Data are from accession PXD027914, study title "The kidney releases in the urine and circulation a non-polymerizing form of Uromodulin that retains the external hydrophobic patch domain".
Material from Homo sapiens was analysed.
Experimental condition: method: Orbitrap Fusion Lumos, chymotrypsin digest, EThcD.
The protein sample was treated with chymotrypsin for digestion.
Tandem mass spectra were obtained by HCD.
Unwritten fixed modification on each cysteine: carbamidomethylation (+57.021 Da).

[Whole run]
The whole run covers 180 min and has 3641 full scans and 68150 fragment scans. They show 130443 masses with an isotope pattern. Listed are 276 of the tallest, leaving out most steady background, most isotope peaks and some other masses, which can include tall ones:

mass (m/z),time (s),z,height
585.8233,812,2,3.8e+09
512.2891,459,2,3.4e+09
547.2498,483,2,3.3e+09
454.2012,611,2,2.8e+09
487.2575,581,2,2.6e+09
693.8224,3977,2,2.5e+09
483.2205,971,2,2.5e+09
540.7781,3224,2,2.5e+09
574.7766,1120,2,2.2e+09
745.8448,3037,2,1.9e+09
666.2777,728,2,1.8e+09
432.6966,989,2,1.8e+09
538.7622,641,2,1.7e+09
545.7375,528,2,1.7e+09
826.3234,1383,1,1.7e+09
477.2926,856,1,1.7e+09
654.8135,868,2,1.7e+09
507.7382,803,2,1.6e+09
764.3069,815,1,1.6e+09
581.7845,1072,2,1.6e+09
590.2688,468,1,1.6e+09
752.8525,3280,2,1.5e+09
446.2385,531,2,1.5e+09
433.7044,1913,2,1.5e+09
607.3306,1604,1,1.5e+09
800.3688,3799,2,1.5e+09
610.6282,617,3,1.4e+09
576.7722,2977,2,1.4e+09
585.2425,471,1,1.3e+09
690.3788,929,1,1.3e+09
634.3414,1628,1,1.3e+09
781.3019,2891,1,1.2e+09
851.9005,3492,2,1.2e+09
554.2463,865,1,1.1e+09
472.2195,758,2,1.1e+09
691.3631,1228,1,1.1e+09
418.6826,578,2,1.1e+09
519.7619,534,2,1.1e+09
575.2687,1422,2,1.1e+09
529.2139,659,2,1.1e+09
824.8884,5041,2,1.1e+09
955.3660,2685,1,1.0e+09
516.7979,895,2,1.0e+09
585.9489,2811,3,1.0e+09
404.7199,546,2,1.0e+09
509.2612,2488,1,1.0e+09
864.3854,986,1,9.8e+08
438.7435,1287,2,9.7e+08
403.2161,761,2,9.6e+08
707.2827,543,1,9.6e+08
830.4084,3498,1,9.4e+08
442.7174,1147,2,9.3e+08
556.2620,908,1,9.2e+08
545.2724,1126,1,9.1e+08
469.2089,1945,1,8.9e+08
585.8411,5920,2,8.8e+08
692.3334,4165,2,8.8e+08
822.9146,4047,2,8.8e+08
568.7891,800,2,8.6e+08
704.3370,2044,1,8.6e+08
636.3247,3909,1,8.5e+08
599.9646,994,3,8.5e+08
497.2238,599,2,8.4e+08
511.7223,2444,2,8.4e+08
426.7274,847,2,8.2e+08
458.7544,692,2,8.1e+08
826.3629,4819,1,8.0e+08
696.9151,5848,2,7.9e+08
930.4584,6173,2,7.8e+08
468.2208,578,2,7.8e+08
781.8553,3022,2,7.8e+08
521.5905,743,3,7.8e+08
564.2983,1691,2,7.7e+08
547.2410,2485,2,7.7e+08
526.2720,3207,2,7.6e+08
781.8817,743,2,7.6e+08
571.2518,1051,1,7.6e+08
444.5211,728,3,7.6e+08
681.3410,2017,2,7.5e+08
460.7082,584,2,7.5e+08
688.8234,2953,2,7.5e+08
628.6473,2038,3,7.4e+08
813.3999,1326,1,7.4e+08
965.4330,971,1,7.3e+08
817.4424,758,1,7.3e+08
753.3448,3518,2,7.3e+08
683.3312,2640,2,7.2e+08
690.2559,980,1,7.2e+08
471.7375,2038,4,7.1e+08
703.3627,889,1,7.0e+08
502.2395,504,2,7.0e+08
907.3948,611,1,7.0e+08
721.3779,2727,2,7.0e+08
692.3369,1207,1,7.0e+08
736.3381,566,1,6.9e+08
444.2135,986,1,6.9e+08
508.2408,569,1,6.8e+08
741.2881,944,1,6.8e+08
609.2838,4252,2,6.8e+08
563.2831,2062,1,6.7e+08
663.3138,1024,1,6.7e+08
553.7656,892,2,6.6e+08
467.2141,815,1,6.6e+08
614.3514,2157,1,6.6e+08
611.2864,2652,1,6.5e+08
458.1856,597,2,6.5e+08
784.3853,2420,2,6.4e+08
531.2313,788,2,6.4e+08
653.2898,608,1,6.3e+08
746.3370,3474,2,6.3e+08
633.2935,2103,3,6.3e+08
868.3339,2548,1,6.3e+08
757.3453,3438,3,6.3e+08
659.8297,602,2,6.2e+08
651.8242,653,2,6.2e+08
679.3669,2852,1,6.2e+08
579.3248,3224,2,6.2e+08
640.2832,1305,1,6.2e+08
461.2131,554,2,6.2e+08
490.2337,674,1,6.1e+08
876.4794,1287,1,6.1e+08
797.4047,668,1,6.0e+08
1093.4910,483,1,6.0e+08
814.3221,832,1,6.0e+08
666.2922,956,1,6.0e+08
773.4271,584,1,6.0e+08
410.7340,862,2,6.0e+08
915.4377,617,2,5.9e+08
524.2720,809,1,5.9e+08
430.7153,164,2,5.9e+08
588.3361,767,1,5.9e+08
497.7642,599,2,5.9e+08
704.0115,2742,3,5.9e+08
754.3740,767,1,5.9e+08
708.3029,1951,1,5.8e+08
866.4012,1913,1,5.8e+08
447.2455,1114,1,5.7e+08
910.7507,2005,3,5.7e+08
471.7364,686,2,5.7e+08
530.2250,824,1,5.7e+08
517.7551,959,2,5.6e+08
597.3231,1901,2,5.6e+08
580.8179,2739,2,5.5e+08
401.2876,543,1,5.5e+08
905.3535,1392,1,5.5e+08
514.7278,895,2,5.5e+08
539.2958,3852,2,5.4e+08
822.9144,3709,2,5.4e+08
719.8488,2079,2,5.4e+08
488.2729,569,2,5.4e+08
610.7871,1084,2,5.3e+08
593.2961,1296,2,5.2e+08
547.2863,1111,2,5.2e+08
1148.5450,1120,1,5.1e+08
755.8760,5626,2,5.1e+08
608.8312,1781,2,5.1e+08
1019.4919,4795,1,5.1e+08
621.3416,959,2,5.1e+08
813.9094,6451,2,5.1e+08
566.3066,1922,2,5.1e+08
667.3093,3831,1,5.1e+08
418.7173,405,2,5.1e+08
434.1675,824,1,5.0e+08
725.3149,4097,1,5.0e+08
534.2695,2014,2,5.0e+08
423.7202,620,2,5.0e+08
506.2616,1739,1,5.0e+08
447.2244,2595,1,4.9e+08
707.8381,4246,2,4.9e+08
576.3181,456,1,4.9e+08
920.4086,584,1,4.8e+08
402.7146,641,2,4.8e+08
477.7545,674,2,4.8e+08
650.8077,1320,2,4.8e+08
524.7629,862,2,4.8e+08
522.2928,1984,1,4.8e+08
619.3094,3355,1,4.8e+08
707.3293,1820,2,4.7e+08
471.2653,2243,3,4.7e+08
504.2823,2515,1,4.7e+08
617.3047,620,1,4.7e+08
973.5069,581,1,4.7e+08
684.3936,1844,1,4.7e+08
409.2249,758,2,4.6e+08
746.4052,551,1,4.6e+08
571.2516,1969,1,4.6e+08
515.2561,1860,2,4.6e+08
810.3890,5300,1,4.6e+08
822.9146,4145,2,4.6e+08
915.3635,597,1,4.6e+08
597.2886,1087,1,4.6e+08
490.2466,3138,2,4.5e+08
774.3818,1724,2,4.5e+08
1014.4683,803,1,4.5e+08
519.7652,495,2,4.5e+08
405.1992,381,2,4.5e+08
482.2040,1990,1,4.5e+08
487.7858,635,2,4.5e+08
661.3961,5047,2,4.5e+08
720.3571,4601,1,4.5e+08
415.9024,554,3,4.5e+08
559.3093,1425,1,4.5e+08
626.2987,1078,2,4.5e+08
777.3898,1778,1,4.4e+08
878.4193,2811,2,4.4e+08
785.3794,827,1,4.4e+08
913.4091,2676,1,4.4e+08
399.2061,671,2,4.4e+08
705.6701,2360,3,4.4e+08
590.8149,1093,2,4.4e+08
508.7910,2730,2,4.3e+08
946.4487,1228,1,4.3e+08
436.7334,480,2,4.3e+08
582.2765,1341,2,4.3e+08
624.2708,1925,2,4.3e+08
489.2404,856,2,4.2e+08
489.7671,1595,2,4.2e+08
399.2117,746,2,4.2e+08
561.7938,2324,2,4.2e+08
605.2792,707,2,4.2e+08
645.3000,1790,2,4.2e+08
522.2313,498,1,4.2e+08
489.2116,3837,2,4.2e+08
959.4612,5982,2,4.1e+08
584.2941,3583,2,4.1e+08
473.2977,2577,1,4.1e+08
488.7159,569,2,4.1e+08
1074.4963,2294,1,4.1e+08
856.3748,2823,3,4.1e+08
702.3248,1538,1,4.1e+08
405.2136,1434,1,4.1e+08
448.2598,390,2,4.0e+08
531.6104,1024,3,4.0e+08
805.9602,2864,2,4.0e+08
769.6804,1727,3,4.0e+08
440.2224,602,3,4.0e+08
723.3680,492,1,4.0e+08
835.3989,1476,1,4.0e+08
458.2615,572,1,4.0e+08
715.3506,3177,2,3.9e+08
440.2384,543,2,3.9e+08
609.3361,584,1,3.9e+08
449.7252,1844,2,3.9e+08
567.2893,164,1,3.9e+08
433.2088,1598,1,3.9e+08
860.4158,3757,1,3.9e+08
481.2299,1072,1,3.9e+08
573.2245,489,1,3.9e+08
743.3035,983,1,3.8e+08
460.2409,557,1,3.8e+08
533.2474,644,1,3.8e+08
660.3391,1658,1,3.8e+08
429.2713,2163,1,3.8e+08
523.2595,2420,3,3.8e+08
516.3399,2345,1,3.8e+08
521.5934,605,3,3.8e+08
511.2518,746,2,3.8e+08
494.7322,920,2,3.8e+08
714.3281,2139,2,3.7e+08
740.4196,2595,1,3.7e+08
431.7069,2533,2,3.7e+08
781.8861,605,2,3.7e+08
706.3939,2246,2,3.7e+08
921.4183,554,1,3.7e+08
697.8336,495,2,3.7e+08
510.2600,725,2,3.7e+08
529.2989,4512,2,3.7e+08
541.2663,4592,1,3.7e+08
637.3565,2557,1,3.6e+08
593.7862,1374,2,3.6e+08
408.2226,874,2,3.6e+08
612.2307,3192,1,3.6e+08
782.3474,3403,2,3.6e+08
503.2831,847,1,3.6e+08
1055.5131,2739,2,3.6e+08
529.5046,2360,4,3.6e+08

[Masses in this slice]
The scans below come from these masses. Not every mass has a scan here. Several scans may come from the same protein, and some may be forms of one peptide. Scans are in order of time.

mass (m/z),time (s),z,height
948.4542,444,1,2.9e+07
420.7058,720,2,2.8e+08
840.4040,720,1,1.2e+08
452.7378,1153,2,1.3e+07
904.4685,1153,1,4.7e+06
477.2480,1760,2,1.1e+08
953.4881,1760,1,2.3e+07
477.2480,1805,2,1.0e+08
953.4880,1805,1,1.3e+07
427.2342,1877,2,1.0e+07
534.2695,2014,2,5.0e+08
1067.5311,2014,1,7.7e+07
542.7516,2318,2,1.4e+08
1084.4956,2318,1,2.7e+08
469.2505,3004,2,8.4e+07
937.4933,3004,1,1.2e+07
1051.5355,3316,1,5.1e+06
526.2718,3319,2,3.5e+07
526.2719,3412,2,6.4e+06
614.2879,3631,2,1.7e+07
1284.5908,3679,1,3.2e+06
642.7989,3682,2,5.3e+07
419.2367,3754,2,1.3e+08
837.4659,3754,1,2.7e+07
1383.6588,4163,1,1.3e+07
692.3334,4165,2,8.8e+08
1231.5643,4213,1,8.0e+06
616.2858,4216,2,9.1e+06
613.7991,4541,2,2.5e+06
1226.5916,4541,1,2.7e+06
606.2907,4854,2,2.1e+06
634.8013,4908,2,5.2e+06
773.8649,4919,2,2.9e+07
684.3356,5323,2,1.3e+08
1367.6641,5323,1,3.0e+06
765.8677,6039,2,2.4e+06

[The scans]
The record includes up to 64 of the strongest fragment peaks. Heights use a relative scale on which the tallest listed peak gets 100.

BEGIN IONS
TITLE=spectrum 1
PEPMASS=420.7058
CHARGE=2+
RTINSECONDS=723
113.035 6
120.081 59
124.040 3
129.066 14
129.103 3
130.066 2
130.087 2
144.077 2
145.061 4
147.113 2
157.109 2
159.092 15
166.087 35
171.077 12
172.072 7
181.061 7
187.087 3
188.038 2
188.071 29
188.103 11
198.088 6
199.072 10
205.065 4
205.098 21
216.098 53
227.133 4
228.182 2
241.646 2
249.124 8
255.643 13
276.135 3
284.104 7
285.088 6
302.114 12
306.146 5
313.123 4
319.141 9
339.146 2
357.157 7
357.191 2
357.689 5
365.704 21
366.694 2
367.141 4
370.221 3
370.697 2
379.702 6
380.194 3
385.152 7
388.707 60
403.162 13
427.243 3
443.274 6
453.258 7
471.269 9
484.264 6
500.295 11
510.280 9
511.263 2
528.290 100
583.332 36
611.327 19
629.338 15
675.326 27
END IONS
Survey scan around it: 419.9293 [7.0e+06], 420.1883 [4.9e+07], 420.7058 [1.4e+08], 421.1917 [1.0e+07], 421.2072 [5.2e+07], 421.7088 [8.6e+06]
Call: RVGGTGM(ox)F (confidence 99%)
From: Uromodulin (UMOD, P07911)
What each peak is:
F immonium	120.081
y1	166.087
internal GGT-H2O	198.088
internal GGT	216.098
b5-H2O 2+	227.133
a2	228.182
y2-CH4SO	249.124
b6-H2O 2+	255.643
y3-CH4SO	306.146
y2	313.123
b4	370.221
precursor-CH4SO 2+	388.707
a5	443.274
b5-H2O	453.258
b5	471.269
a6	500.295
b6-H2O	510.280
b6-NH3	511.263
b6	528.290
b7-CH4SO	611.327
b7	675.326

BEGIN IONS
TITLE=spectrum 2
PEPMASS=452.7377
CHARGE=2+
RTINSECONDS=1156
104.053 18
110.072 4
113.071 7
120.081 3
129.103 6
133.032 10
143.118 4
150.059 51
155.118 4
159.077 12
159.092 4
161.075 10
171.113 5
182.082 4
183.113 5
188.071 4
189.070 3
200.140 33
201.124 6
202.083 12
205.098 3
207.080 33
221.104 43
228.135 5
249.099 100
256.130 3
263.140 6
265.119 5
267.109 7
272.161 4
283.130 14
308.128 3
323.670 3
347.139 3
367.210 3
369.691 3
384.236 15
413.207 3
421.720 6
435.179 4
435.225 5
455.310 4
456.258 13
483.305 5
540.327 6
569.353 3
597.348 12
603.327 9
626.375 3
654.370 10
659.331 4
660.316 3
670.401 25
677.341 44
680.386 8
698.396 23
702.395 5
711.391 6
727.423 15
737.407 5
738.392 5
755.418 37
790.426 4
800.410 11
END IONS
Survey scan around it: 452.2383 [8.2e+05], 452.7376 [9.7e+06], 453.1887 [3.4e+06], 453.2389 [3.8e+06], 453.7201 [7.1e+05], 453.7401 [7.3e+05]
Call: NIRVGGTGM (confidence 99%)
From: Uromodulin (UMOD, P07911)
What each peak is:
M immonium	104.053
y1	150.059
internal GT	159.077
y2-H2O	189.070
a2	200.140
y2	207.080
b2	228.135
y3	308.128
y4-H2O	347.139
b3-NH3	367.210
b3	384.236
a4	455.310
b4	483.305
b5	540.327
a6	569.353
b6	597.348
y7-H2O	659.331
y7-NH3	660.316
a7	670.401
y7	677.341
b7-H2O	680.386
b7	698.396
a8	727.423
b8-H2O	737.407
b8-NH3	738.392
b8	755.418
y8	790.426

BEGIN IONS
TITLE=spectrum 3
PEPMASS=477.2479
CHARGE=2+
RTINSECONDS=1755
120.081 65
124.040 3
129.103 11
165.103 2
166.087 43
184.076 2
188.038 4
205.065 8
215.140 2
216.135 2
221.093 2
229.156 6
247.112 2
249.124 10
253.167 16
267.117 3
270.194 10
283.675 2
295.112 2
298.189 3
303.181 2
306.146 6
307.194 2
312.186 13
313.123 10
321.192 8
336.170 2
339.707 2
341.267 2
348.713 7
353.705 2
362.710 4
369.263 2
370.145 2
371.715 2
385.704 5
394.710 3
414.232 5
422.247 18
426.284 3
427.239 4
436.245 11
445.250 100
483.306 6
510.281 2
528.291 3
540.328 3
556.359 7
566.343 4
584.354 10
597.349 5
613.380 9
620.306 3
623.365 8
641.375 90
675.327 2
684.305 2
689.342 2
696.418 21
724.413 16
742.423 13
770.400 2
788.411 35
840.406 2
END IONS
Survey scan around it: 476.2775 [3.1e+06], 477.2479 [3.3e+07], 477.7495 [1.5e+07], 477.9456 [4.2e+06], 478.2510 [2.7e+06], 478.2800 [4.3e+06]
Relative to scan 1, this peptide measures about 113.08 Da heavier. Shared peaks include scan 1's y1 and y2. Moved by the same mass: that scan's b4 to 483.306 (b5 here), b5 to 584.354 (b6 here), b6 to 641.375 (b7 here), b7 to 788.411 (b8 here).
Call: IRVGGTGM(ox)F (confidence 99%)
From: Uromodulin (UMOD, P07911)
What each peak is:
F immonium	120.081
y1	166.087
internal GM(ox)	205.065
y2-CH4SO	249.124
b2-NH3	253.167
b2	270.194
b6-H2O 2+	283.675
y2-H2O	295.112
y3-CH4SO	306.146
b7-H2O 2+	312.186
y2	313.123
b7 2+	321.192
a3	341.267
b3	369.263
y3	370.145
b8-H2O 2+	385.704
b8 2+	394.710
b4	426.284
precursor-CH4SO 2+	445.250
b5	483.306
a6	556.359
b6-H2O	566.343
b6	584.354
a7	613.380
y7-CH4SO	620.306
b7-H2O	623.365
b7	641.375
y7	684.305
b8-CH4SO	724.413
b8-H2O	770.400
b8	788.411
y8	840.406

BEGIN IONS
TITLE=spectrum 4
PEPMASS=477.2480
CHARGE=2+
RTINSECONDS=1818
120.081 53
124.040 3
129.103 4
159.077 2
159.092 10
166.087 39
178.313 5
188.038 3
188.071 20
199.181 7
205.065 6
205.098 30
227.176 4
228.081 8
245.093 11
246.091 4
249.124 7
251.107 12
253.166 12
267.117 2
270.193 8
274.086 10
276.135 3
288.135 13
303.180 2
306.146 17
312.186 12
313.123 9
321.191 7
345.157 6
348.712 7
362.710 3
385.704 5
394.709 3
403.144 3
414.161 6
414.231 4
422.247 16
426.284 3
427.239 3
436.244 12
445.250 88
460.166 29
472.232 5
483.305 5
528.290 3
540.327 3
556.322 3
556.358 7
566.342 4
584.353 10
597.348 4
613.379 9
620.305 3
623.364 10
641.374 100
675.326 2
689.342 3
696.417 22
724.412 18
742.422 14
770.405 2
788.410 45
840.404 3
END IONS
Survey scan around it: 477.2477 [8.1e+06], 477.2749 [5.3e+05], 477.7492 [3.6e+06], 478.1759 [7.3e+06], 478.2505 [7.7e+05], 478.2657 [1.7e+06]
The same precursor as scan 3. Shared peaks include scan 3's b6, b7, b7 2+, b8, b8 2+, y1, y2 and y8.
Call: IRVGGTGM(ox)F (confidence 99%)
From: Uromodulin (UMOD, P07911)
What each peak is:
F immonium	120.081
internal GT	159.077
y1	166.087
internal GM(ox)	205.065
y2-CH4SO	249.124
b2-NH3	253.166
b2	270.193
y3-CH4SO	306.146
b7-H2O 2+	312.186
y2	313.123
b7 2+	321.191
b8-H2O 2+	385.704
b8 2+	394.709
b4	426.284
precursor-CH4SO 2+	445.250
b5	483.305
a6	556.358
b6-H2O	566.342
b6	584.353
a7	613.379
y7-CH4SO	620.305
b7-H2O	623.364
b7	641.374
b8-CH4SO	724.412
b8-H2O	770.405
b8	788.410
y8	840.404

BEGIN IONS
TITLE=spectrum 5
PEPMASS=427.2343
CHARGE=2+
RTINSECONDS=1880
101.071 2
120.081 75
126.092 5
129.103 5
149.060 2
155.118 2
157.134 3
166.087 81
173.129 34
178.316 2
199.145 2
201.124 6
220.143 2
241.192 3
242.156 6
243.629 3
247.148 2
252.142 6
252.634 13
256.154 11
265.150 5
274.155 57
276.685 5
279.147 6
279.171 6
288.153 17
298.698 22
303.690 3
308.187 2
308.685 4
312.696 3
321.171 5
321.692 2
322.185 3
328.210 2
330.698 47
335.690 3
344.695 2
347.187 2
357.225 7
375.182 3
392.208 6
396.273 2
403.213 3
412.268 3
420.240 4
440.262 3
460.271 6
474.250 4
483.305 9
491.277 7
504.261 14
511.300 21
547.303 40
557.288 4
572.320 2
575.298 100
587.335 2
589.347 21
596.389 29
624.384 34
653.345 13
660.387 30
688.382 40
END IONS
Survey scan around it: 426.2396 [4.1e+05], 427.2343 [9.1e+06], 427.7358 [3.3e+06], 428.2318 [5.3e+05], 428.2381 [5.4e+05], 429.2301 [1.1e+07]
Call: TVRM(ox)ALF (confidence 75%)
From: Uromodulin (UMOD, P07911), if the peptide is right
What each peak is:
F immonium	120.081
y1	166.087
a2	173.129
b2	201.124
b4-H2O 2+	243.629
b4 2+	252.634
b5-H2O 2+	279.147
y2	279.171
b5 2+	288.153
b6-H2O 2+	335.690
b6 2+	344.695
b3	357.225
internal RM(ox)A	375.182
internal VRM(ox)	403.213
b4-CH4SO	440.262
internal VRM(ox)A	474.250
b4	504.261
b5-CH4SO	511.300
a5	547.303
b5-H2O	557.288
b5	575.298
y5-CH4SO	589.347
b6-CH4SO	624.384
y5	653.345
a6	660.387
b6	688.382

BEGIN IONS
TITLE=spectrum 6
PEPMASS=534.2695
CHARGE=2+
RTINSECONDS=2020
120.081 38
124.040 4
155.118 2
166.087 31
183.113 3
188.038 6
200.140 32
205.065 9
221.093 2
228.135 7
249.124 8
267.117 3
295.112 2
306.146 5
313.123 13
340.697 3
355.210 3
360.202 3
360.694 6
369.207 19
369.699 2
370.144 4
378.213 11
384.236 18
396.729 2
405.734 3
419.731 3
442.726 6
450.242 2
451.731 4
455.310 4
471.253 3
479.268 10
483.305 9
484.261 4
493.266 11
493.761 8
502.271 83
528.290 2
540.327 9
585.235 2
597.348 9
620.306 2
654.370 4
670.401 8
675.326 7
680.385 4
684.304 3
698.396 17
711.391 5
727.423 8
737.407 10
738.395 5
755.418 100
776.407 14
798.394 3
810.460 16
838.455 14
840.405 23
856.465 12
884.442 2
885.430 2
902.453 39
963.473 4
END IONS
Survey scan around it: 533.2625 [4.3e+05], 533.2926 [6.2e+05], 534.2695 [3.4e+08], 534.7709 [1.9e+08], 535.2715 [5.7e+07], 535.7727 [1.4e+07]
Compared with scan 4, this peptide measures about 114.04 Da heavier. Recurring here: that scan's y1, y2 and y8. Shifted by that mass: that scan's b2 to 384.236 (b3 here), b4 to 540.327 (b5 here), b5 to 597.348 (b6 here), b6 to 698.396 (b7 here), b7 to 755.418 (b8 here).
Call: NIRVGGTGM(ox)F (confidence 99%)
From: Uromodulin (UMOD, P07911)
What each peak is:
F immonium	120.081
y1	166.087
a2	200.140
internal GM(ox)	205.065
b2	228.135
y2-CH4SO	249.124
y2-H2O	295.112
y3-CH4SO	306.146
y2	313.123
b7-H2O 2+	340.697
b8-H2O 2+	369.207
b8-NH3 2+	369.699
y3	370.144
b8 2+	378.213
b3	384.236
b9-H2O 2+	442.726
b9 2+	451.731
a4	455.310
b4	483.305
precursor-CH4SO 2+	502.271
b5	540.327
y6	585.235
b6	597.348
y7-CH4SO	620.306
a7	670.401
b7-H2O	680.385
y7	684.304
b7	698.396
a8	727.423
b8-H2O	737.407
b8-NH3	738.395
b8	755.418
y8-CH4SO	776.407
b9-CH4SO	838.455
y8	840.405
b9-H2O	884.442
b9-NH3	885.430
b9	902.453

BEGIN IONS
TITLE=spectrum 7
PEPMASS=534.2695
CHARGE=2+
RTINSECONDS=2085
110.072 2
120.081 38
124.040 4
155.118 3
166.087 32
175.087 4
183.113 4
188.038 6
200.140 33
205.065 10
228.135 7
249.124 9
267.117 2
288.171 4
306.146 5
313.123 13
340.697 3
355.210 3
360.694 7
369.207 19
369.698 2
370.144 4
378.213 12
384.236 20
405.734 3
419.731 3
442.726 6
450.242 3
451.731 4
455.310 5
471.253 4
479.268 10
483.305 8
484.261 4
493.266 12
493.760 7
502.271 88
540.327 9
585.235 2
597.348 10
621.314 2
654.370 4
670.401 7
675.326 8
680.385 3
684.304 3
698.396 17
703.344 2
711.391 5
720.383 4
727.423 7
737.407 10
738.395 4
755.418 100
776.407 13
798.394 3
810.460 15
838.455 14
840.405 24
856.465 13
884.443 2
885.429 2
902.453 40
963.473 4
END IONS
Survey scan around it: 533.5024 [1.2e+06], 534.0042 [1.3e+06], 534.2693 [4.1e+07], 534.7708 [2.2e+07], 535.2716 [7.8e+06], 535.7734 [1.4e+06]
The same precursor as scan 6. Shared peaks include that scan's b9, b9 2+, y1, y2, y3, y6, y7 and y8.
Call: NIRVGGTGM(ox)F (confidence 99%)
From: Uromodulin (UMOD, P07911)
What each peak is:
F immonium	120.081
y1	166.087
a2	200.140
internal GM(ox)	205.065
b2	228.135
y2-CH4SO	249.124
y3-CH4SO	306.146
y2	313.123
b7-H2O 2+	340.697
b8-H2O 2+	369.207
b8-NH3 2+	369.698
y3	370.144
b8 2+	378.213
b3	384.236
b9-H2O 2+	442.726
b9 2+	451.731
a4	455.310
b4	483.305
precursor-CH4SO 2+	502.271
b5	540.327
y6	585.235
b6	597.348
a7	670.401
b7-H2O	680.385
y7	684.304
b7	698.396
a8	727.423
b8-H2O	737.407
b8-NH3	738.395
b8	755.418
y8-CH4SO	776.407
b9-CH4SO	838.455
y8	840.405
b9-H2O	884.443
b9-NH3	885.429
b9	902.453

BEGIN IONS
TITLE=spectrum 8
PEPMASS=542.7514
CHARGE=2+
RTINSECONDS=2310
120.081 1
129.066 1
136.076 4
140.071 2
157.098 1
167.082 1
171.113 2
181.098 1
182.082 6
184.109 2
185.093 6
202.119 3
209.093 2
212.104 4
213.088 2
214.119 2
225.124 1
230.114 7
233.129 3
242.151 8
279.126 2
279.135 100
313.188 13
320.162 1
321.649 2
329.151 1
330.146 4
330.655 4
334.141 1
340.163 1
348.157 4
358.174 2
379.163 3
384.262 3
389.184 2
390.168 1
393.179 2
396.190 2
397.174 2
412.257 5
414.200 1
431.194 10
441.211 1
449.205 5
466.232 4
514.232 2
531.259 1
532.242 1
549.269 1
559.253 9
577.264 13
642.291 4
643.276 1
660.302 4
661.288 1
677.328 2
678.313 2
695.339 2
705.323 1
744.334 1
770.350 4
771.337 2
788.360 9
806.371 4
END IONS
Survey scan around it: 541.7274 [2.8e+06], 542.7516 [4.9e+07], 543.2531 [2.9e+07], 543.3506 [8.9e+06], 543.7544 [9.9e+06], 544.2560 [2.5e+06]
Call: QTPSYTQPY (confidence 98%)
From: Uromodulin (UMOD, P07911)
What each peak is:
Y immonium	136.076
internal PS-CO	157.098
internal PS-H2O	167.082
y1	182.082
internal PS	185.093
a2	202.119
b2-H2O	212.104
b2-NH3	213.088
b2	230.114
y2	279.135
internal PSY-H2O	330.146
internal PSY	348.157
y3-H2O	389.184
y3-NH3	390.168
internal YTQ	393.179
b4-H2O	396.190
b4-NH3	397.174
b4	414.200
internal TPSY	449.205
a5	549.269
b5-H2O	559.253
b5	577.264
b6-H2O	660.302
b6-NH3	661.288
b6	678.313
b7-H2O	788.360
b7	806.371

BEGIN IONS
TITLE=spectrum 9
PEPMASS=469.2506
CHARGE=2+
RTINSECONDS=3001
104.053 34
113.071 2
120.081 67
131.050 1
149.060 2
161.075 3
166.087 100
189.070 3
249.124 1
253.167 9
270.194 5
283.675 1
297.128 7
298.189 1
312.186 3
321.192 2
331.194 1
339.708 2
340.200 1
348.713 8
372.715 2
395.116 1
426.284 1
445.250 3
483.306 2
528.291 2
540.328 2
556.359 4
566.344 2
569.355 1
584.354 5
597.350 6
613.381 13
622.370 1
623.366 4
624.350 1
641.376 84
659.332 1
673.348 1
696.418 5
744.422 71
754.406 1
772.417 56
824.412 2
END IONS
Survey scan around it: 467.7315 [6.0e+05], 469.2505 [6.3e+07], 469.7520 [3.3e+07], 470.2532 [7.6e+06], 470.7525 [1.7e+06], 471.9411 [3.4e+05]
Relative to scan 3, the neutral mass is about 15.99 Da lighter. The peaks in common include that scan's b2, b4, b5, b6, b7, b7 2+ and y1. Shifted by that mass: that scan's b8 to 772.417, y2 to 297.128, y8 to 824.412.
Call: IRVGGTGMF (confidence 99%)
From: Uromodulin (UMOD, P07911)
What each peak is:
M immonium	104.053
F immonium	120.081
internal GM-CO	161.075
y1	166.087
internal GM	189.070
b2-NH3	253.167
b2	270.194
b6-H2O 2+	283.675
y2	297.128
b7-H2O 2+	312.186
b7 2+	321.192
b4	426.284
b5	483.306
a6	556.359
b6-H2O	566.344
b6	584.354
a7	613.381
b7-H2O	623.366
b7-NH3	624.350
b7	641.376
a8	744.422
b8-H2O	754.406
b8	772.417
y8	824.412

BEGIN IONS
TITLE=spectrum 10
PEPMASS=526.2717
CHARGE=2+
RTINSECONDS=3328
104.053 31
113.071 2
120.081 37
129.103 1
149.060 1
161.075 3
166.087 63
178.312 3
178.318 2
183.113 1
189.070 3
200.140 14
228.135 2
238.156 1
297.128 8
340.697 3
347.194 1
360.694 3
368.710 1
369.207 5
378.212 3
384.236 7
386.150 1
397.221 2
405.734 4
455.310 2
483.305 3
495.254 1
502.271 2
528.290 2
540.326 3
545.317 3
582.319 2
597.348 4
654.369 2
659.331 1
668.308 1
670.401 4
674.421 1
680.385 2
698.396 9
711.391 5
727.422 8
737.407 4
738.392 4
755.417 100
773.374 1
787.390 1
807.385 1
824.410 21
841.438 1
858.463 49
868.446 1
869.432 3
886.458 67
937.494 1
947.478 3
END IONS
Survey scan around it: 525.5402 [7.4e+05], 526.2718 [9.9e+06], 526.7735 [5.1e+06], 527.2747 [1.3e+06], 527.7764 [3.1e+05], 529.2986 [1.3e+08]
Relative to scan 6, this peptide measures about 16.00 Da lighter. Recurring here: that scan's b3, b4, b5, b6, b7, b8, b8 2+ and y1. Shifted by that mass: that scan's b9 to 886.458, y2 to 297.128, y7 to 668.308, y8 to 824.410.
Call: NIRVGGTGMF (confidence 99%)
From: Uromodulin (UMOD, P07911)
What each peak is:
M immonium	104.053
F immonium	120.081
internal GM-CO	161.075
y1	166.087
internal GM	189.070
a2	200.140
b2	228.135
y2	297.128
b7-H2O 2+	340.697
b8-H2O 2+	369.207
b8 2+	378.212
b3	384.236
a4	455.310
b4	483.305
b5	540.326
b6	597.348
y7	668.308
a7	670.401
b7-H2O	680.385
b7	698.396
a8	727.422
b8-H2O	737.407
b8-NH3	738.392
b8	755.417
y8-NH3	807.385
y8	824.410
a9	858.463
b9-H2O	868.446
b9-NH3	869.432
b9	886.458
y9	937.494

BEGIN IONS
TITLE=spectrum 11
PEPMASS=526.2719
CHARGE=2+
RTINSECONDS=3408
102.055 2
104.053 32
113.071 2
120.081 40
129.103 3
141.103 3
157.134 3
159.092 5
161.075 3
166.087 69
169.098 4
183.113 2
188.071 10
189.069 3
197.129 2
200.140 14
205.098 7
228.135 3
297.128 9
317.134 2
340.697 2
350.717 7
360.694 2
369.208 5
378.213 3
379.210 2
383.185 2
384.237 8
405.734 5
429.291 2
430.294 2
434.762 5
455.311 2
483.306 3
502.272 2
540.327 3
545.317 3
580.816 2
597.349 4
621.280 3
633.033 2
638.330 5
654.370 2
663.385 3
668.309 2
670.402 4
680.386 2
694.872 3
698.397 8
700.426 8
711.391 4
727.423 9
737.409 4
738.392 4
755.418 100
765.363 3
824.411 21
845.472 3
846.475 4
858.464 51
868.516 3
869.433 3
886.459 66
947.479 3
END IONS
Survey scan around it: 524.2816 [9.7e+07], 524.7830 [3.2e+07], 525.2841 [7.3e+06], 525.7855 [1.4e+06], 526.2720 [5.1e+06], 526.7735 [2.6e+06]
Same precursor as scan 10. The peaks in common include that scan's b7, b8, b8 2+, b9, y1, y2, y7 and y8.
Call: NIRVGGTGMF (confidence 99%)
From: Uromodulin (UMOD, P07911)
What each peak is:
M immonium	104.053
F immonium	120.081
internal GM-CO	161.075
y1	166.087
internal GM	189.069
a2	200.140
b2	228.135
y2	297.128
b7-H2O 2+	340.697
b8-H2O 2+	369.208
b8 2+	378.213
b3	384.237
a4	455.311
b4	483.306
b5	540.327
b6	597.349
y7	668.309
a7	670.402
b7-H2O	680.386
b7	698.397
a8	727.423
b8-H2O	737.409
b8-NH3	738.392
b8	755.418
y8	824.411
a9	858.464
b9-NH3	869.433
b9	886.459

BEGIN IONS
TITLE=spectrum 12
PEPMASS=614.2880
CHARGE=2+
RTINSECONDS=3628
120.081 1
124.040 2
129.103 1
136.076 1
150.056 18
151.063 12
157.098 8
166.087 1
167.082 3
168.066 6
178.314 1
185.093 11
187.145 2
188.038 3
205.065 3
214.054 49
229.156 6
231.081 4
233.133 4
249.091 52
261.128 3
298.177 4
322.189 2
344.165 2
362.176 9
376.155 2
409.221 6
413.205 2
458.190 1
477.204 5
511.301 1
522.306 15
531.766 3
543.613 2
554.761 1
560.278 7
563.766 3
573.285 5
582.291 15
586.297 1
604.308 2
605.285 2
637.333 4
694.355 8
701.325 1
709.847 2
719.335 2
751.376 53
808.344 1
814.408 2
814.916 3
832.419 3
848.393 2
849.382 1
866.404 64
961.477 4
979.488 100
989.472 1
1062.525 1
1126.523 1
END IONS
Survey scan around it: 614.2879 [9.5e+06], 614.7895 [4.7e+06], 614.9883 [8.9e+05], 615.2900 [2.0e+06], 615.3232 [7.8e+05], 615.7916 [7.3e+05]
Call: TM(ox)LDGGDLSRF (confidence 99%)
From: Uromodulin (UMOD, P07911)
What each peak is:
F immonium	120.081
y1	166.087
b2-CH4SO	185.093
b2-H2O	231.081
internal M(ox)L-CO	233.133
b2	249.091
internal M(ox)L	261.128
b3-CH4SO	298.177
y2	322.189
b3-H2O	344.165
b3	362.176
internal M(ox)LD	376.155
y3	409.221
b4-CH4SO	413.205
b4	477.204
y4	522.306
y10-CH4SO 2+	531.766
y10-H2O 2+	554.761
y10 2+	563.766
precursor-CH4SO 2+	582.291
precursor-H2O 2+	605.285
y5	637.333
y6	694.355
y7	751.376
y8-H2O	848.393
y8-NH3	849.382
y8	866.404
y9-H2O	961.477
y9	979.488
y10-CH4SO	1062.525
y10	1126.523

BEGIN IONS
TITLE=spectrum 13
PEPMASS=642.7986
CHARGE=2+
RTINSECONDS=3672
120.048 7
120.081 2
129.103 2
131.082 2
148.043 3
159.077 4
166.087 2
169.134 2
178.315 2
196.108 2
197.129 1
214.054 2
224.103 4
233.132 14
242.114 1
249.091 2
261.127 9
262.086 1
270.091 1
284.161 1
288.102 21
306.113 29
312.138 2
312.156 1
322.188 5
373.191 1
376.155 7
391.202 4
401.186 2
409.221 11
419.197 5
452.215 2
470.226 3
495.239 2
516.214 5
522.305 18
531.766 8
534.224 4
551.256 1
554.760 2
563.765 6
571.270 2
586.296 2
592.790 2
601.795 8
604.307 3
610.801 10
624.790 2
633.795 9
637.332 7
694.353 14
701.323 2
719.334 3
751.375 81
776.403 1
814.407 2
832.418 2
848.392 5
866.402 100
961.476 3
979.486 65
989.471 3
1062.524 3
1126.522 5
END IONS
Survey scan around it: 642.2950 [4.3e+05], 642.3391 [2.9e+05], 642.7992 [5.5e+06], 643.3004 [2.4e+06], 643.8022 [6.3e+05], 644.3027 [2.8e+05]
Compared with scan 12, the neutral mass is about 57.02 Da heavier. Shared peaks include that scan's y4, y5, y6, y7, y8, y9, y10 and y10 2+. Shifted by that mass: that scan's b2 to 306.113 (b3 here), b3 to 419.197 (b4 here), b4 to 534.224 (b5 here).
Call: GTM(ox)LDGGDLSRF (confidence 99%)
From: Uromodulin (UMOD, P07911)
What each peak is:
F immonium	120.081
a2	131.082
b2	159.077
y1	166.087
internal M(ox)L-CO	233.132
b3-CH4SO	242.114
internal TM(ox)	249.091
internal M(ox)L	261.127
b3-H2O	288.102
b3	306.113
y2	322.188
internal M(ox)LD	376.155
a4	391.202
b4-H2O	401.186
y3	409.221
b4	419.197
b5-CH4SO	470.226
b5-H2O	516.214
y4	522.305
y10-CH4SO 2+	531.766
b5	534.224
b11-H2O 2+	551.256
y10-H2O 2+	554.760
y10 2+	563.765
precursor-CH4SO 2+	610.801
precursor-H2O 2+	633.795
y5	637.332
y6	694.353
y7	751.375
y8-H2O	848.392
y8	866.402
y9-H2O	961.476
y9	979.486
y10-CH4SO	1062.524
y10	1126.522

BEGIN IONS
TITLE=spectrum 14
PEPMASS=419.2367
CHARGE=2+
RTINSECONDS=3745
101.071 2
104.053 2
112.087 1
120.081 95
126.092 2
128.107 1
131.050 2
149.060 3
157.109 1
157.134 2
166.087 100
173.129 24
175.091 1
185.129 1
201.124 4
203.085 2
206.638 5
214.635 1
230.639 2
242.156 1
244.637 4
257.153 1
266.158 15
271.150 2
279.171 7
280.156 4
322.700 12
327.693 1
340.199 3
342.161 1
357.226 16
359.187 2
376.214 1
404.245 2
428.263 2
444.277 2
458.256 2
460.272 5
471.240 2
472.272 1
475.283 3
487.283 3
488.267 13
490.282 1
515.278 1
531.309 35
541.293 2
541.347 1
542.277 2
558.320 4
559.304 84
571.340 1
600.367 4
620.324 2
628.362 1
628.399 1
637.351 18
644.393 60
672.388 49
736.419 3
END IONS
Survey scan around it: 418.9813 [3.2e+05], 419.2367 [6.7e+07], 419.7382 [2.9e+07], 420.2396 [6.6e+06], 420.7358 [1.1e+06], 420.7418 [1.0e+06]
Call: TVRMALF (confidence 99%)
From: Uromodulin (UMOD, P07911)
What each peak is:
M immonium	104.053
R-NH3 immonium	112.087
F immonium	120.081
internal AL-CO	157.134
y1	166.087
a2	173.129
internal MA-CO	175.091
internal AL	185.129
b2	201.124
internal MA	203.085
b4 2+	244.637
b5-H2O 2+	271.150
y2	279.171
b5 2+	280.156
b6-H2O 2+	327.693
b3-NH3	340.199
b3	357.226
internal RMA	359.187
internal VRMA	458.256
a4	460.272
b4-NH3	471.240
internal RMAL	472.272
b4	488.267
a5	531.309
b5-H2O	541.293
b5-NH3	542.277
b5	559.304
y5-NH3	620.324
y5	637.351
a6	644.393
b6	672.388
y6	736.419

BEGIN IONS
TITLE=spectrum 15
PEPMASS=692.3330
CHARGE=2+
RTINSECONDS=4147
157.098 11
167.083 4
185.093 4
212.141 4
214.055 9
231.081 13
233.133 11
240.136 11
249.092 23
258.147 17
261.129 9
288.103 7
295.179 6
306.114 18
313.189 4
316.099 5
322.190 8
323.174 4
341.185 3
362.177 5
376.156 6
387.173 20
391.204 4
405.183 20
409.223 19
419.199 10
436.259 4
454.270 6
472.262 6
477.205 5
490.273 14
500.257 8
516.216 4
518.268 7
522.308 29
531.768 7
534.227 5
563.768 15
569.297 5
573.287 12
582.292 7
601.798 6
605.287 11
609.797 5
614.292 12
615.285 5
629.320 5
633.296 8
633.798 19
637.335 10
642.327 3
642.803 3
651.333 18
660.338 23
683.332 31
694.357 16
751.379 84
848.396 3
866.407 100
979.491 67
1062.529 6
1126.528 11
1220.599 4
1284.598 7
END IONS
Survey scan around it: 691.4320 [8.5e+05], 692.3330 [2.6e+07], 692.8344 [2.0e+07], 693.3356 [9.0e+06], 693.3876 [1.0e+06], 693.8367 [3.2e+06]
Relative to scan 13, this peptide measures about 99.07 Da heavier. The peaks in common include scan 13's y4, y5, y6, y7, y8, y9, y10 and y10 2+. Shifted by that mass: scan 13's b2 to 258.147 (b3 here), b3 to 405.183 (b4 here), b4 to 518.268 (b5 here), b5 to 633.296 (b6 here).
Call: VGTM(ox)LDGGDLSRF (confidence 99%)
From: Uromodulin (UMOD, P07911)
What each peak is:
b2	157.098
internal TM(ox)-H2O	231.081
internal M(ox)L-CO	233.133
b3-H2O	240.136
internal TM(ox)	249.092
b3	258.147
internal M(ox)L	261.129
internal GTM(ox)-H2O	288.103
internal GTM(ox)	306.114
y2	322.190
b4-CH4SO	341.185
internal TM(ox)L	362.177
internal M(ox)LD	376.156
b4-H2O	387.173
b4	405.183
y3	409.223
internal GTM(ox)L	419.199
b5-CH4SO	454.270
internal TM(ox)LD	477.205
a5	490.273
b5-H2O	500.257
b5	518.268
y4	522.308
y10-CH4SO 2+	531.768
y10 2+	563.768
b6-CH4SO	569.297
y11-CH4SO 2+	582.292
y11-H2O 2+	605.287
b12 2+	609.797
y11 2+	614.292
b6-H2O	615.285
b6	633.296
y12-H2O 2+	633.798
y5	637.335
y12 2+	642.803
precursor-CH4SO 2+	660.338
precursor-H2O 2+	683.332
y6	694.357
y7	751.379
y8-H2O	848.396
y8	866.407
y9	979.491
y10-CH4SO	1062.529
y10	1126.528
y12-CH4SO	1220.599
y12	1284.598

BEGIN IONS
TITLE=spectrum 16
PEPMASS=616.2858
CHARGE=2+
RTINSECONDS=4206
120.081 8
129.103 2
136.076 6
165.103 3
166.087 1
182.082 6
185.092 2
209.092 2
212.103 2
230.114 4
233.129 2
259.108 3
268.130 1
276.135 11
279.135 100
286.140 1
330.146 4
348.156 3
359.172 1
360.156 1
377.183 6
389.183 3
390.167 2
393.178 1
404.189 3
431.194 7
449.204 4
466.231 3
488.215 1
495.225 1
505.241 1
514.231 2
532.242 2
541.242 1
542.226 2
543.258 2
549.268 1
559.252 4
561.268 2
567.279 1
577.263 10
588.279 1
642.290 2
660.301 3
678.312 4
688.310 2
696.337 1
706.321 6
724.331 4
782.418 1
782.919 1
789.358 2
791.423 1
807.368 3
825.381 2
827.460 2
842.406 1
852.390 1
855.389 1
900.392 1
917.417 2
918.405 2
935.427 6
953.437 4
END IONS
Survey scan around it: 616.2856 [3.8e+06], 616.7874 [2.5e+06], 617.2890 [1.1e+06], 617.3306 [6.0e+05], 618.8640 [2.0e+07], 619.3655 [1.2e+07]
Against scan 8, this peptide measures about 147.07 Da heavier. Shared peaks include that scan's y1 and y2. Moved by the same mass: scan 8's b2 to 377.183 (b3 here), b4 to 561.268 (b5 here), b5 to 724.331 (b6 here), b6 to 825.381 (b7 here), b7 to 953.437 (b8 here).
Call: FQTPSYTQPY (confidence 99%)
From: Uromodulin (UMOD, P07911)
What each peak is:
F immonium	120.081
Y immonium	136.076
y1	182.082
internal PS	185.092
internal QT-H2O	212.103
internal QT	230.114
b2-NH3	259.108
internal TPS-H2O	268.130
b2	276.135
y2	279.135
internal TPS	286.140
internal PSY-H2O	330.146
internal PSY	348.156
b3-H2O	359.172
b3-NH3	360.156
b3	377.183
y3-H2O	389.183
y3-NH3	390.167
internal YTQ	393.178
internal TPSY	449.204
b5-H2O	543.258
b5	561.268
internal PSYTQ	577.263
a6	696.337
b6-H2O	706.321
b6	724.331
b7-H2O	807.368
b7	825.381
y7	855.389
b8-H2O	935.427
b8	953.437

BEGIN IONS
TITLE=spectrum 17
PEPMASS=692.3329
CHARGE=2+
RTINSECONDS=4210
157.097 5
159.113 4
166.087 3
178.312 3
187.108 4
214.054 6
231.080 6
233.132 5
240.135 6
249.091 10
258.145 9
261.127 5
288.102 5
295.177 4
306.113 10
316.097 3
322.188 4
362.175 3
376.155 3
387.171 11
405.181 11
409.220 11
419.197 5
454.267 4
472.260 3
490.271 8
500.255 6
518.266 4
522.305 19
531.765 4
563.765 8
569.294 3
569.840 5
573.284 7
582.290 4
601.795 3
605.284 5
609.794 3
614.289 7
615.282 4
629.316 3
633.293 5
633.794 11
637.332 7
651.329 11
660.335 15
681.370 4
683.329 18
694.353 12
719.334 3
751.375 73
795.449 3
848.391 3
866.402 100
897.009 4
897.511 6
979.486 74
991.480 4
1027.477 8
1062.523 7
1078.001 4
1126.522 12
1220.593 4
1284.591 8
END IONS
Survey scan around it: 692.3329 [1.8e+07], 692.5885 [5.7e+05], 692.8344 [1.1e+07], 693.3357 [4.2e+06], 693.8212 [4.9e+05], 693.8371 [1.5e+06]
The same precursor as scan 15. The peaks in common include that scan's y6, y7, y8, y9, y10, y10 2+, y11 2+ and y12.
Call: VGTM(ox)LDGGDLSRF (confidence 99%)
From: Uromodulin (UMOD, P07911)
What each peak is:
b2	157.097
y1	166.087
internal TM(ox)-H2O	231.080
internal M(ox)L-CO	233.132
b3-H2O	240.135
internal TM(ox)	249.091
b3	258.145
internal M(ox)L	261.127
internal GTM(ox)-H2O	288.102
internal GTM(ox)	306.113
y2	322.188
internal TM(ox)L	362.175
internal M(ox)LD	376.155
b4-H2O	387.171
b4	405.181
y3	409.220
internal GTM(ox)L	419.197
b5-CH4SO	454.267
a5	490.271
b5-H2O	500.255
b5	518.266
y4	522.305
y10-CH4SO 2+	531.765
y10 2+	563.765
b6-CH4SO	569.294
y11-CH4SO 2+	582.290
y11-H2O 2+	605.284
b12 2+	609.794
y11 2+	614.289
b6-H2O	615.282
b6	633.293
y12-H2O 2+	633.794
y5	637.332
precursor-CH4SO 2+	660.335
precursor-H2O 2+	683.329
y6	694.353
y7	751.375
y8-H2O	848.391
y8	866.402
y9	979.486
y10-CH4SO	1062.523
y10	1126.522
y12-CH4SO	1220.593
y12	1284.591

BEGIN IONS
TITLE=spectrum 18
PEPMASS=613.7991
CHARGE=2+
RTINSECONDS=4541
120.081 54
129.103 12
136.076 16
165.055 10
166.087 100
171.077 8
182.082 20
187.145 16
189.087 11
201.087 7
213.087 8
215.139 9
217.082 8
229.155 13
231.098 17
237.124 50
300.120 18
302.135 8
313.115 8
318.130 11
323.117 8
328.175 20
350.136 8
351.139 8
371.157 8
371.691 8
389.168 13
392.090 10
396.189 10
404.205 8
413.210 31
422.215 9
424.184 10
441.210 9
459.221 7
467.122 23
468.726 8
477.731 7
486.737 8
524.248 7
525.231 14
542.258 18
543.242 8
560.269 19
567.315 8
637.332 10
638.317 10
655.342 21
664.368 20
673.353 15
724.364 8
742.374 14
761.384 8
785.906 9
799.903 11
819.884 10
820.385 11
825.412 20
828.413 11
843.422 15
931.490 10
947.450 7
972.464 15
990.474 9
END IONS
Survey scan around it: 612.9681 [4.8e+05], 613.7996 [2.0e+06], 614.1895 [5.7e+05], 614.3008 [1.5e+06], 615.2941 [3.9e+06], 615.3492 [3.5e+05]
Call: QGSSVTLSTEAF (confidence 90%)
From: Uromodulin (UMOD, P07911)
What each peak is:
F immonium	120.081
y1	166.087
y2	237.124
internal STE-H2O	300.120
internal TEA	302.135
internal STE	318.130
internal STEA	389.168
b5-H2O	441.210
b5	459.221
b6-H2O	542.258
b6-NH3	543.242
b6	560.269
b7-H2O	655.342
b7	673.353
b8-H2O	742.374
b9-H2O	843.422
b10-H2O	972.464
b10	990.474

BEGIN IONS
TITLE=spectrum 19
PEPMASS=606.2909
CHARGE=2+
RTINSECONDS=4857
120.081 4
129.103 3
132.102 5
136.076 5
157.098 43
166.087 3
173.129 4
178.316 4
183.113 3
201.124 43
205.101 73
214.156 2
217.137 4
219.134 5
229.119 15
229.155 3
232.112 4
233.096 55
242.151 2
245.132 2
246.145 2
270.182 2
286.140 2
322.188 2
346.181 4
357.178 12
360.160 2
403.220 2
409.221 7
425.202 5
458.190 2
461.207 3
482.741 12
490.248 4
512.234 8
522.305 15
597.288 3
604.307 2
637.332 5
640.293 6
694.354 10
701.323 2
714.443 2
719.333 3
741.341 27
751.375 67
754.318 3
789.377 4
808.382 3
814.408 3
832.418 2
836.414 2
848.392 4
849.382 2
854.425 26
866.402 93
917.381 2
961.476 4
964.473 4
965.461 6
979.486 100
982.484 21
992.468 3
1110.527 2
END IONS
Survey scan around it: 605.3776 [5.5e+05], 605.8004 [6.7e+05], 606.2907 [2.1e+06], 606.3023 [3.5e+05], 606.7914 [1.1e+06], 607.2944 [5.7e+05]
Compared with scan 12, this peptide measures about 15.99 Da lighter. Shared peaks include scan 12's y2, y3, y4, y5, y6, y7, y8 and y9. Moved by the same mass: that scan's b2 to 233.096, b3 to 346.181, b4 to 461.207, y10 to 1110.527.
Call: TMLDGGDLSRF (confidence 99%)
From: Uromodulin (UMOD, P07911)
What each peak is:
F immonium	120.081
y1	166.087
internal LS-CO	173.129
internal LS-H2O	183.113
internal LS	201.124
a2	205.101
internal ML-CO	217.137
internal LD	229.119
b2	233.096
internal ML	245.132
internal LDG	286.140
y2	322.188
b3	346.181
internal MLD	360.160
y3	409.221
b4	461.207
y9 2+	490.248
y4	522.305
precursor-H2O 2+	597.288
y5	637.332
y6	694.354
y7	751.375
y8-H2O	848.392
y8-NH3	849.382
y8	866.402
y9-H2O	961.476
y9	979.486
y10	1110.527

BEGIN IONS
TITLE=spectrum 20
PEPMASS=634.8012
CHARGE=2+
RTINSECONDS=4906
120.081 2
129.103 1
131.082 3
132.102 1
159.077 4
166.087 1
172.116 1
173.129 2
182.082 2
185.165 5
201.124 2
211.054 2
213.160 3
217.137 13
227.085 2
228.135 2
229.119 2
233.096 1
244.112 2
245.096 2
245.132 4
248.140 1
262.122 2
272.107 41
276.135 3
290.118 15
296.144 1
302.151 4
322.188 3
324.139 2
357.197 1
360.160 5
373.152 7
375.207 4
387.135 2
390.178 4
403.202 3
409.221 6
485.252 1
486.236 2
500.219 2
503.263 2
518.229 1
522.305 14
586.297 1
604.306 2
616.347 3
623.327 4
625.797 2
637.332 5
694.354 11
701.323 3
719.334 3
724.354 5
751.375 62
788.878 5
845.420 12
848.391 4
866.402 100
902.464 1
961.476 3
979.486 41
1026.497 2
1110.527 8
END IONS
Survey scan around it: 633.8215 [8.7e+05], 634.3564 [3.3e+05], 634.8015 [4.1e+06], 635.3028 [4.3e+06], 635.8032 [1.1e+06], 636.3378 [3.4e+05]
Compared with scan 13, this peptide measures about 15.99 Da lighter. Recurring here: scan 13's y2, y3, y4, y5, y6, y7, y8 and y9. Shifted by that mass: that scan's b3 to 290.118, b4 to 403.202, b5 to 518.229, y10 to 1110.527.
Call: GTMLDGGDLSRF (confidence 99%)
From: Uromodulin (UMOD, P07911)
What each peak is:
F immonium	120.081
a2	131.082
b2	159.077
y1	166.087
internal LS-CO	173.129
internal LS	201.124
internal ML-CO	217.137
internal LD	229.119
internal TM	233.096
internal ML	245.132
a3	262.122
b3-H2O	272.107
b3	290.118
y2	322.188
internal MLD	360.160
a4	375.207
b4	403.202
y3	409.221
b5-H2O	500.219
b5	518.229
y4	522.305
precursor-H2O 2+	625.797
y5	637.332
y6	694.354
y7	751.375
y8-H2O	848.391
y8	866.402
y9-H2O	961.476
y9	979.486
y10	1110.527

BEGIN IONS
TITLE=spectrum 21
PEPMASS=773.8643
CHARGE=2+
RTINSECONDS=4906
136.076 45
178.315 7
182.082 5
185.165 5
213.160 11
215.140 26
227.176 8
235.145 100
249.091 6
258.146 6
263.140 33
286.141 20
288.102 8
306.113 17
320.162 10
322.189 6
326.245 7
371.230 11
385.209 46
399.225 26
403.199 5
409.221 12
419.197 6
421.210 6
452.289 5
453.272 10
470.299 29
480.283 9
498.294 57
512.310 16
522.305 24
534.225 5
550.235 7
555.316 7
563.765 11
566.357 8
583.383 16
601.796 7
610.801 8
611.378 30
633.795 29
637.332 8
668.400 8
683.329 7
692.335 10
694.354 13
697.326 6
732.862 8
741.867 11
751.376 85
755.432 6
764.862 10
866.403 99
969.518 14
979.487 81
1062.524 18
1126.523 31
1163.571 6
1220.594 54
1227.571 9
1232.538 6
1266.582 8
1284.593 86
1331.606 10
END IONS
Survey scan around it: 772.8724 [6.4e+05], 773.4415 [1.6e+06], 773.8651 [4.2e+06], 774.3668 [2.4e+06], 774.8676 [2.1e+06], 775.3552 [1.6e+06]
Relative to scan 15, this peptide measures about 163.06 Da heavier. Recurring here: that scan's y5, y6, y7, y8, y9, y10, y10 2+ and y12. Moved by the same mass: scan 15's b2 to 320.162 (b3 here), b3 to 421.210 (b4 here).
Call: YVGTM(ox)LDGGDLSRF (confidence 99%)
From: Uromodulin (UMOD, P07911)
What each peak is:
Y immonium	136.076
a2	235.145
internal TM(ox)	249.091
internal VGT	258.146
b2	263.140
internal LDG	286.141
internal GTM(ox)-H2O	288.102
internal GTM(ox)	306.113
b3	320.162
y2	322.189
b4-H2O	403.199
y3	409.221
internal GTM(ox)L	419.197
b4	421.210
y4	522.305
b5-H2O	550.235
y10 2+	563.765
y12-H2O 2+	633.795
y5	637.332
y13-H2O 2+	683.329
y13 2+	692.335
y6	694.354
precursor-CH4SO 2+	741.867
y7	751.376
precursor-H2O 2+	764.862
y8	866.403
y9	979.487
y10-CH4SO	1062.524
y10	1126.523
y11-CH4SO	1163.571
y12-CH4SO	1220.594
y11	1227.571
y12-H2O	1266.582
y12	1284.593

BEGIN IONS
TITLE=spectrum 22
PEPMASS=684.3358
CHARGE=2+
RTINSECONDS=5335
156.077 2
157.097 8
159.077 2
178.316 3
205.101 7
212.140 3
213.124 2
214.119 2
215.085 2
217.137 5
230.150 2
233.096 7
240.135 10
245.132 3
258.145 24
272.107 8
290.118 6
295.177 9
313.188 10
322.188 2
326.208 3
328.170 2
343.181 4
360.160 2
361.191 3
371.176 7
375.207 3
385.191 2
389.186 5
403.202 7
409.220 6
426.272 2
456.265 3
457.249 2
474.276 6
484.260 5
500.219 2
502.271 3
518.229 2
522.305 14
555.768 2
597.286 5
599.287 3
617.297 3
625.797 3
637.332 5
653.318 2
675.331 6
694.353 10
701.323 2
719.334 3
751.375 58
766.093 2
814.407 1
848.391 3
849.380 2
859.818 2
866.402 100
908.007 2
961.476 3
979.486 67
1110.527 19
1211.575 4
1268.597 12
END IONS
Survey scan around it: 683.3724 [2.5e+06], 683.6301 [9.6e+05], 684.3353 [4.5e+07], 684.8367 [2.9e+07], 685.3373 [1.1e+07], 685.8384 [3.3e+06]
Relative to scan 17, the neutral mass is about 15.99 Da lighter. Shared peaks include scan 17's y2, y3, y4, y5, y6, y7, y8 and y9. Shifted by that mass, divided by the ion's charge: scan 17's b4 to 389.186, b5 to 502.271, b6 to 617.297, y10 to 1110.527, y10 2+ to 555.768.
Call: VGTMLDGGDLSRF (confidence 99%)
From: Uromodulin (UMOD, P07911)
What each peak is:
b2	157.097
internal GT	159.077
internal TM-CO	205.101
internal TM-H2O	215.085
internal ML-CO	217.137
a3	230.150
internal TM	233.096
b3-H2O	240.135
internal ML	245.132
b3	258.145
internal GTM-H2O	272.107
internal GTM	290.118
y2	322.188
internal MLD	360.160
a4	361.191
b4-H2O	371.176
b4	389.186
internal GTML	403.202
y3	409.220
a5	474.276
b5-H2O	484.260
b5	502.271
y4	522.305
y10 2+	555.768
y11-H2O 2+	597.286
b6-H2O	599.287
b6	617.297
y12-H2O 2+	625.797
y5	637.332
precursor-H2O 2+	675.331
y6	694.353
y7	751.375
y8-H2O	848.391
y8-NH3	849.380
y8	866.402
y9-H2O	961.476
y9	979.486
y10	1110.527
y11	1211.575
y12	1268.597

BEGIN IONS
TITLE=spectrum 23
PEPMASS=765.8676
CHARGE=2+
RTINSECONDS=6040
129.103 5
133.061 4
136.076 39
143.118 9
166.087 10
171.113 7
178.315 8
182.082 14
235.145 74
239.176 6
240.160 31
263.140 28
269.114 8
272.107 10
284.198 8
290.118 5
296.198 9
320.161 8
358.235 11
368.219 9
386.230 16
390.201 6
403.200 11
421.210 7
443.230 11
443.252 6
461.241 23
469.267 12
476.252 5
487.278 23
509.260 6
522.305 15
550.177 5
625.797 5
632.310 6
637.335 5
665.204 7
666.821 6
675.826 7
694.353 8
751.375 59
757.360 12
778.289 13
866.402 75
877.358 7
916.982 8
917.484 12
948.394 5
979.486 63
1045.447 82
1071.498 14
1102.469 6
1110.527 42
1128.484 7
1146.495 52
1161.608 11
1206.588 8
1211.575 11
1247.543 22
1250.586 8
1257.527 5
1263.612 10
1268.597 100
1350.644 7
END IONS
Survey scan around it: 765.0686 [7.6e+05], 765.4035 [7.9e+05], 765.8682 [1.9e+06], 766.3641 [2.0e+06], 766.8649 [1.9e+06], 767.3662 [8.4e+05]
Compared with scan 21, this peptide measures about 15.99 Da lighter. Recurring here: that scan's b3, b4, y4, y5, y6, y7, y8 and y9. Moved by the same mass: scan 21's y10 to 1110.527, y11 to 1211.575, y12 to 1268.597.
Call: YVGTMLDGGDLSRF (confidence 99%)
From: Uromodulin (UMOD, P07911)
What each peak is:
Y immonium	136.076
y1	166.087
a2	235.145
b2	263.140
internal GTM-H2O	272.107
internal GTM	290.118
b3	320.161
b4-H2O	403.200
b4	421.210
y4	522.305
y12-H2O 2+	625.797
y5	637.335
y13-NH3 2+	675.826
y6	694.353
y7	751.375
precursor-NH3 2+	757.360
y8	866.402
y9	979.486
y10	1110.527
y11	1211.575
y12-H2O	1250.586
y12	1268.597
y13-NH3	1350.644

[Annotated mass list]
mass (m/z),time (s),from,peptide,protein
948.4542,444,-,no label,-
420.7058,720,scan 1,RVGGTGM(ox)F,UMOD
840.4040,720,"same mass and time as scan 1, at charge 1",RVGGTGM(ox)F,UMOD
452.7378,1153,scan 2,NIRVGGTGM,UMOD
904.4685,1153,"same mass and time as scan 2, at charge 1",NIRVGGTGM,UMOD
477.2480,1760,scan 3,IRVGGTGM(ox)F,UMOD
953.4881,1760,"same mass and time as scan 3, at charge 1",IRVGGTGM(ox)F,UMOD
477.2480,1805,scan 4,IRVGGTGM(ox)F,UMOD
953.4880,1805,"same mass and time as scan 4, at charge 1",IRVGGTGM(ox)F,UMOD
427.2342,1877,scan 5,TVRM(ox)ALF (uncertain),"UMOD, if the peptide is right"
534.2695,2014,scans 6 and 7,NIRVGGTGM(ox)F,UMOD
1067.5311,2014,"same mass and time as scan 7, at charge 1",NIRVGGTGM(ox)F,UMOD
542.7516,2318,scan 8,QTPSYTQPY,UMOD
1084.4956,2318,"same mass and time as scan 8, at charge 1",QTPSYTQPY,UMOD
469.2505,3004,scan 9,IRVGGTGMF,UMOD
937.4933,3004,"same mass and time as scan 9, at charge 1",IRVGGTGMF,UMOD
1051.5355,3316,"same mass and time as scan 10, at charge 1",NIRVGGTGMF,UMOD
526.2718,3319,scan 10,NIRVGGTGMF,UMOD
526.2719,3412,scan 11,NIRVGGTGMF,UMOD
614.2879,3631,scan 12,TM(ox)LDGGDLSRF,UMOD
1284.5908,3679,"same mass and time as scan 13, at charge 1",GTM(ox)LDGGDLSRF,UMOD
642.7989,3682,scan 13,GTM(ox)LDGGDLSRF,UMOD
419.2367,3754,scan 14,TVRMALF,UMOD
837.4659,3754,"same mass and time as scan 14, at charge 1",TVRMALF,UMOD
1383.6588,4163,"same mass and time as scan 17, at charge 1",VGTM(ox)LDGGDLSRF,UMOD
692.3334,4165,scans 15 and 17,VGTM(ox)LDGGDLSRF,UMOD
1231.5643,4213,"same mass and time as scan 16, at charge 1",FQTPSYTQPY,UMOD
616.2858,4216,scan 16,FQTPSYTQPY,UMOD
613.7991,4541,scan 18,QGSSVTLSTEAF,UMOD
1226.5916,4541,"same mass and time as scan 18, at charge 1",QGSSVTLSTEAF,UMOD
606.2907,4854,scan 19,TMLDGGDLSRF,UMOD
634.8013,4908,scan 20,GTMLDGGDLSRF,UMOD
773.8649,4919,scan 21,YVGTM(ox)LDGGDLSRF,UMOD
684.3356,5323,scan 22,VGTMLDGGDLSRF,UMOD
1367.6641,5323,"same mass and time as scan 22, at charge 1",VGTMLDGGDLSRF,UMOD
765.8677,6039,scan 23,YVGTMLDGGDLSRF,UMOD

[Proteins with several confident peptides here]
- Scans 1, 2, 3, 4, 6, 7, 8, 9, 10, 11, 12, 13, 14, 15, 16, 17, 18, 19, 20, 21, 22 and 23: 12 peptides of Uromodulin (UMOD, P07911). These scans cover residues 447-484 and 486-499 of its 640 residues. Scan 5 may belong here too.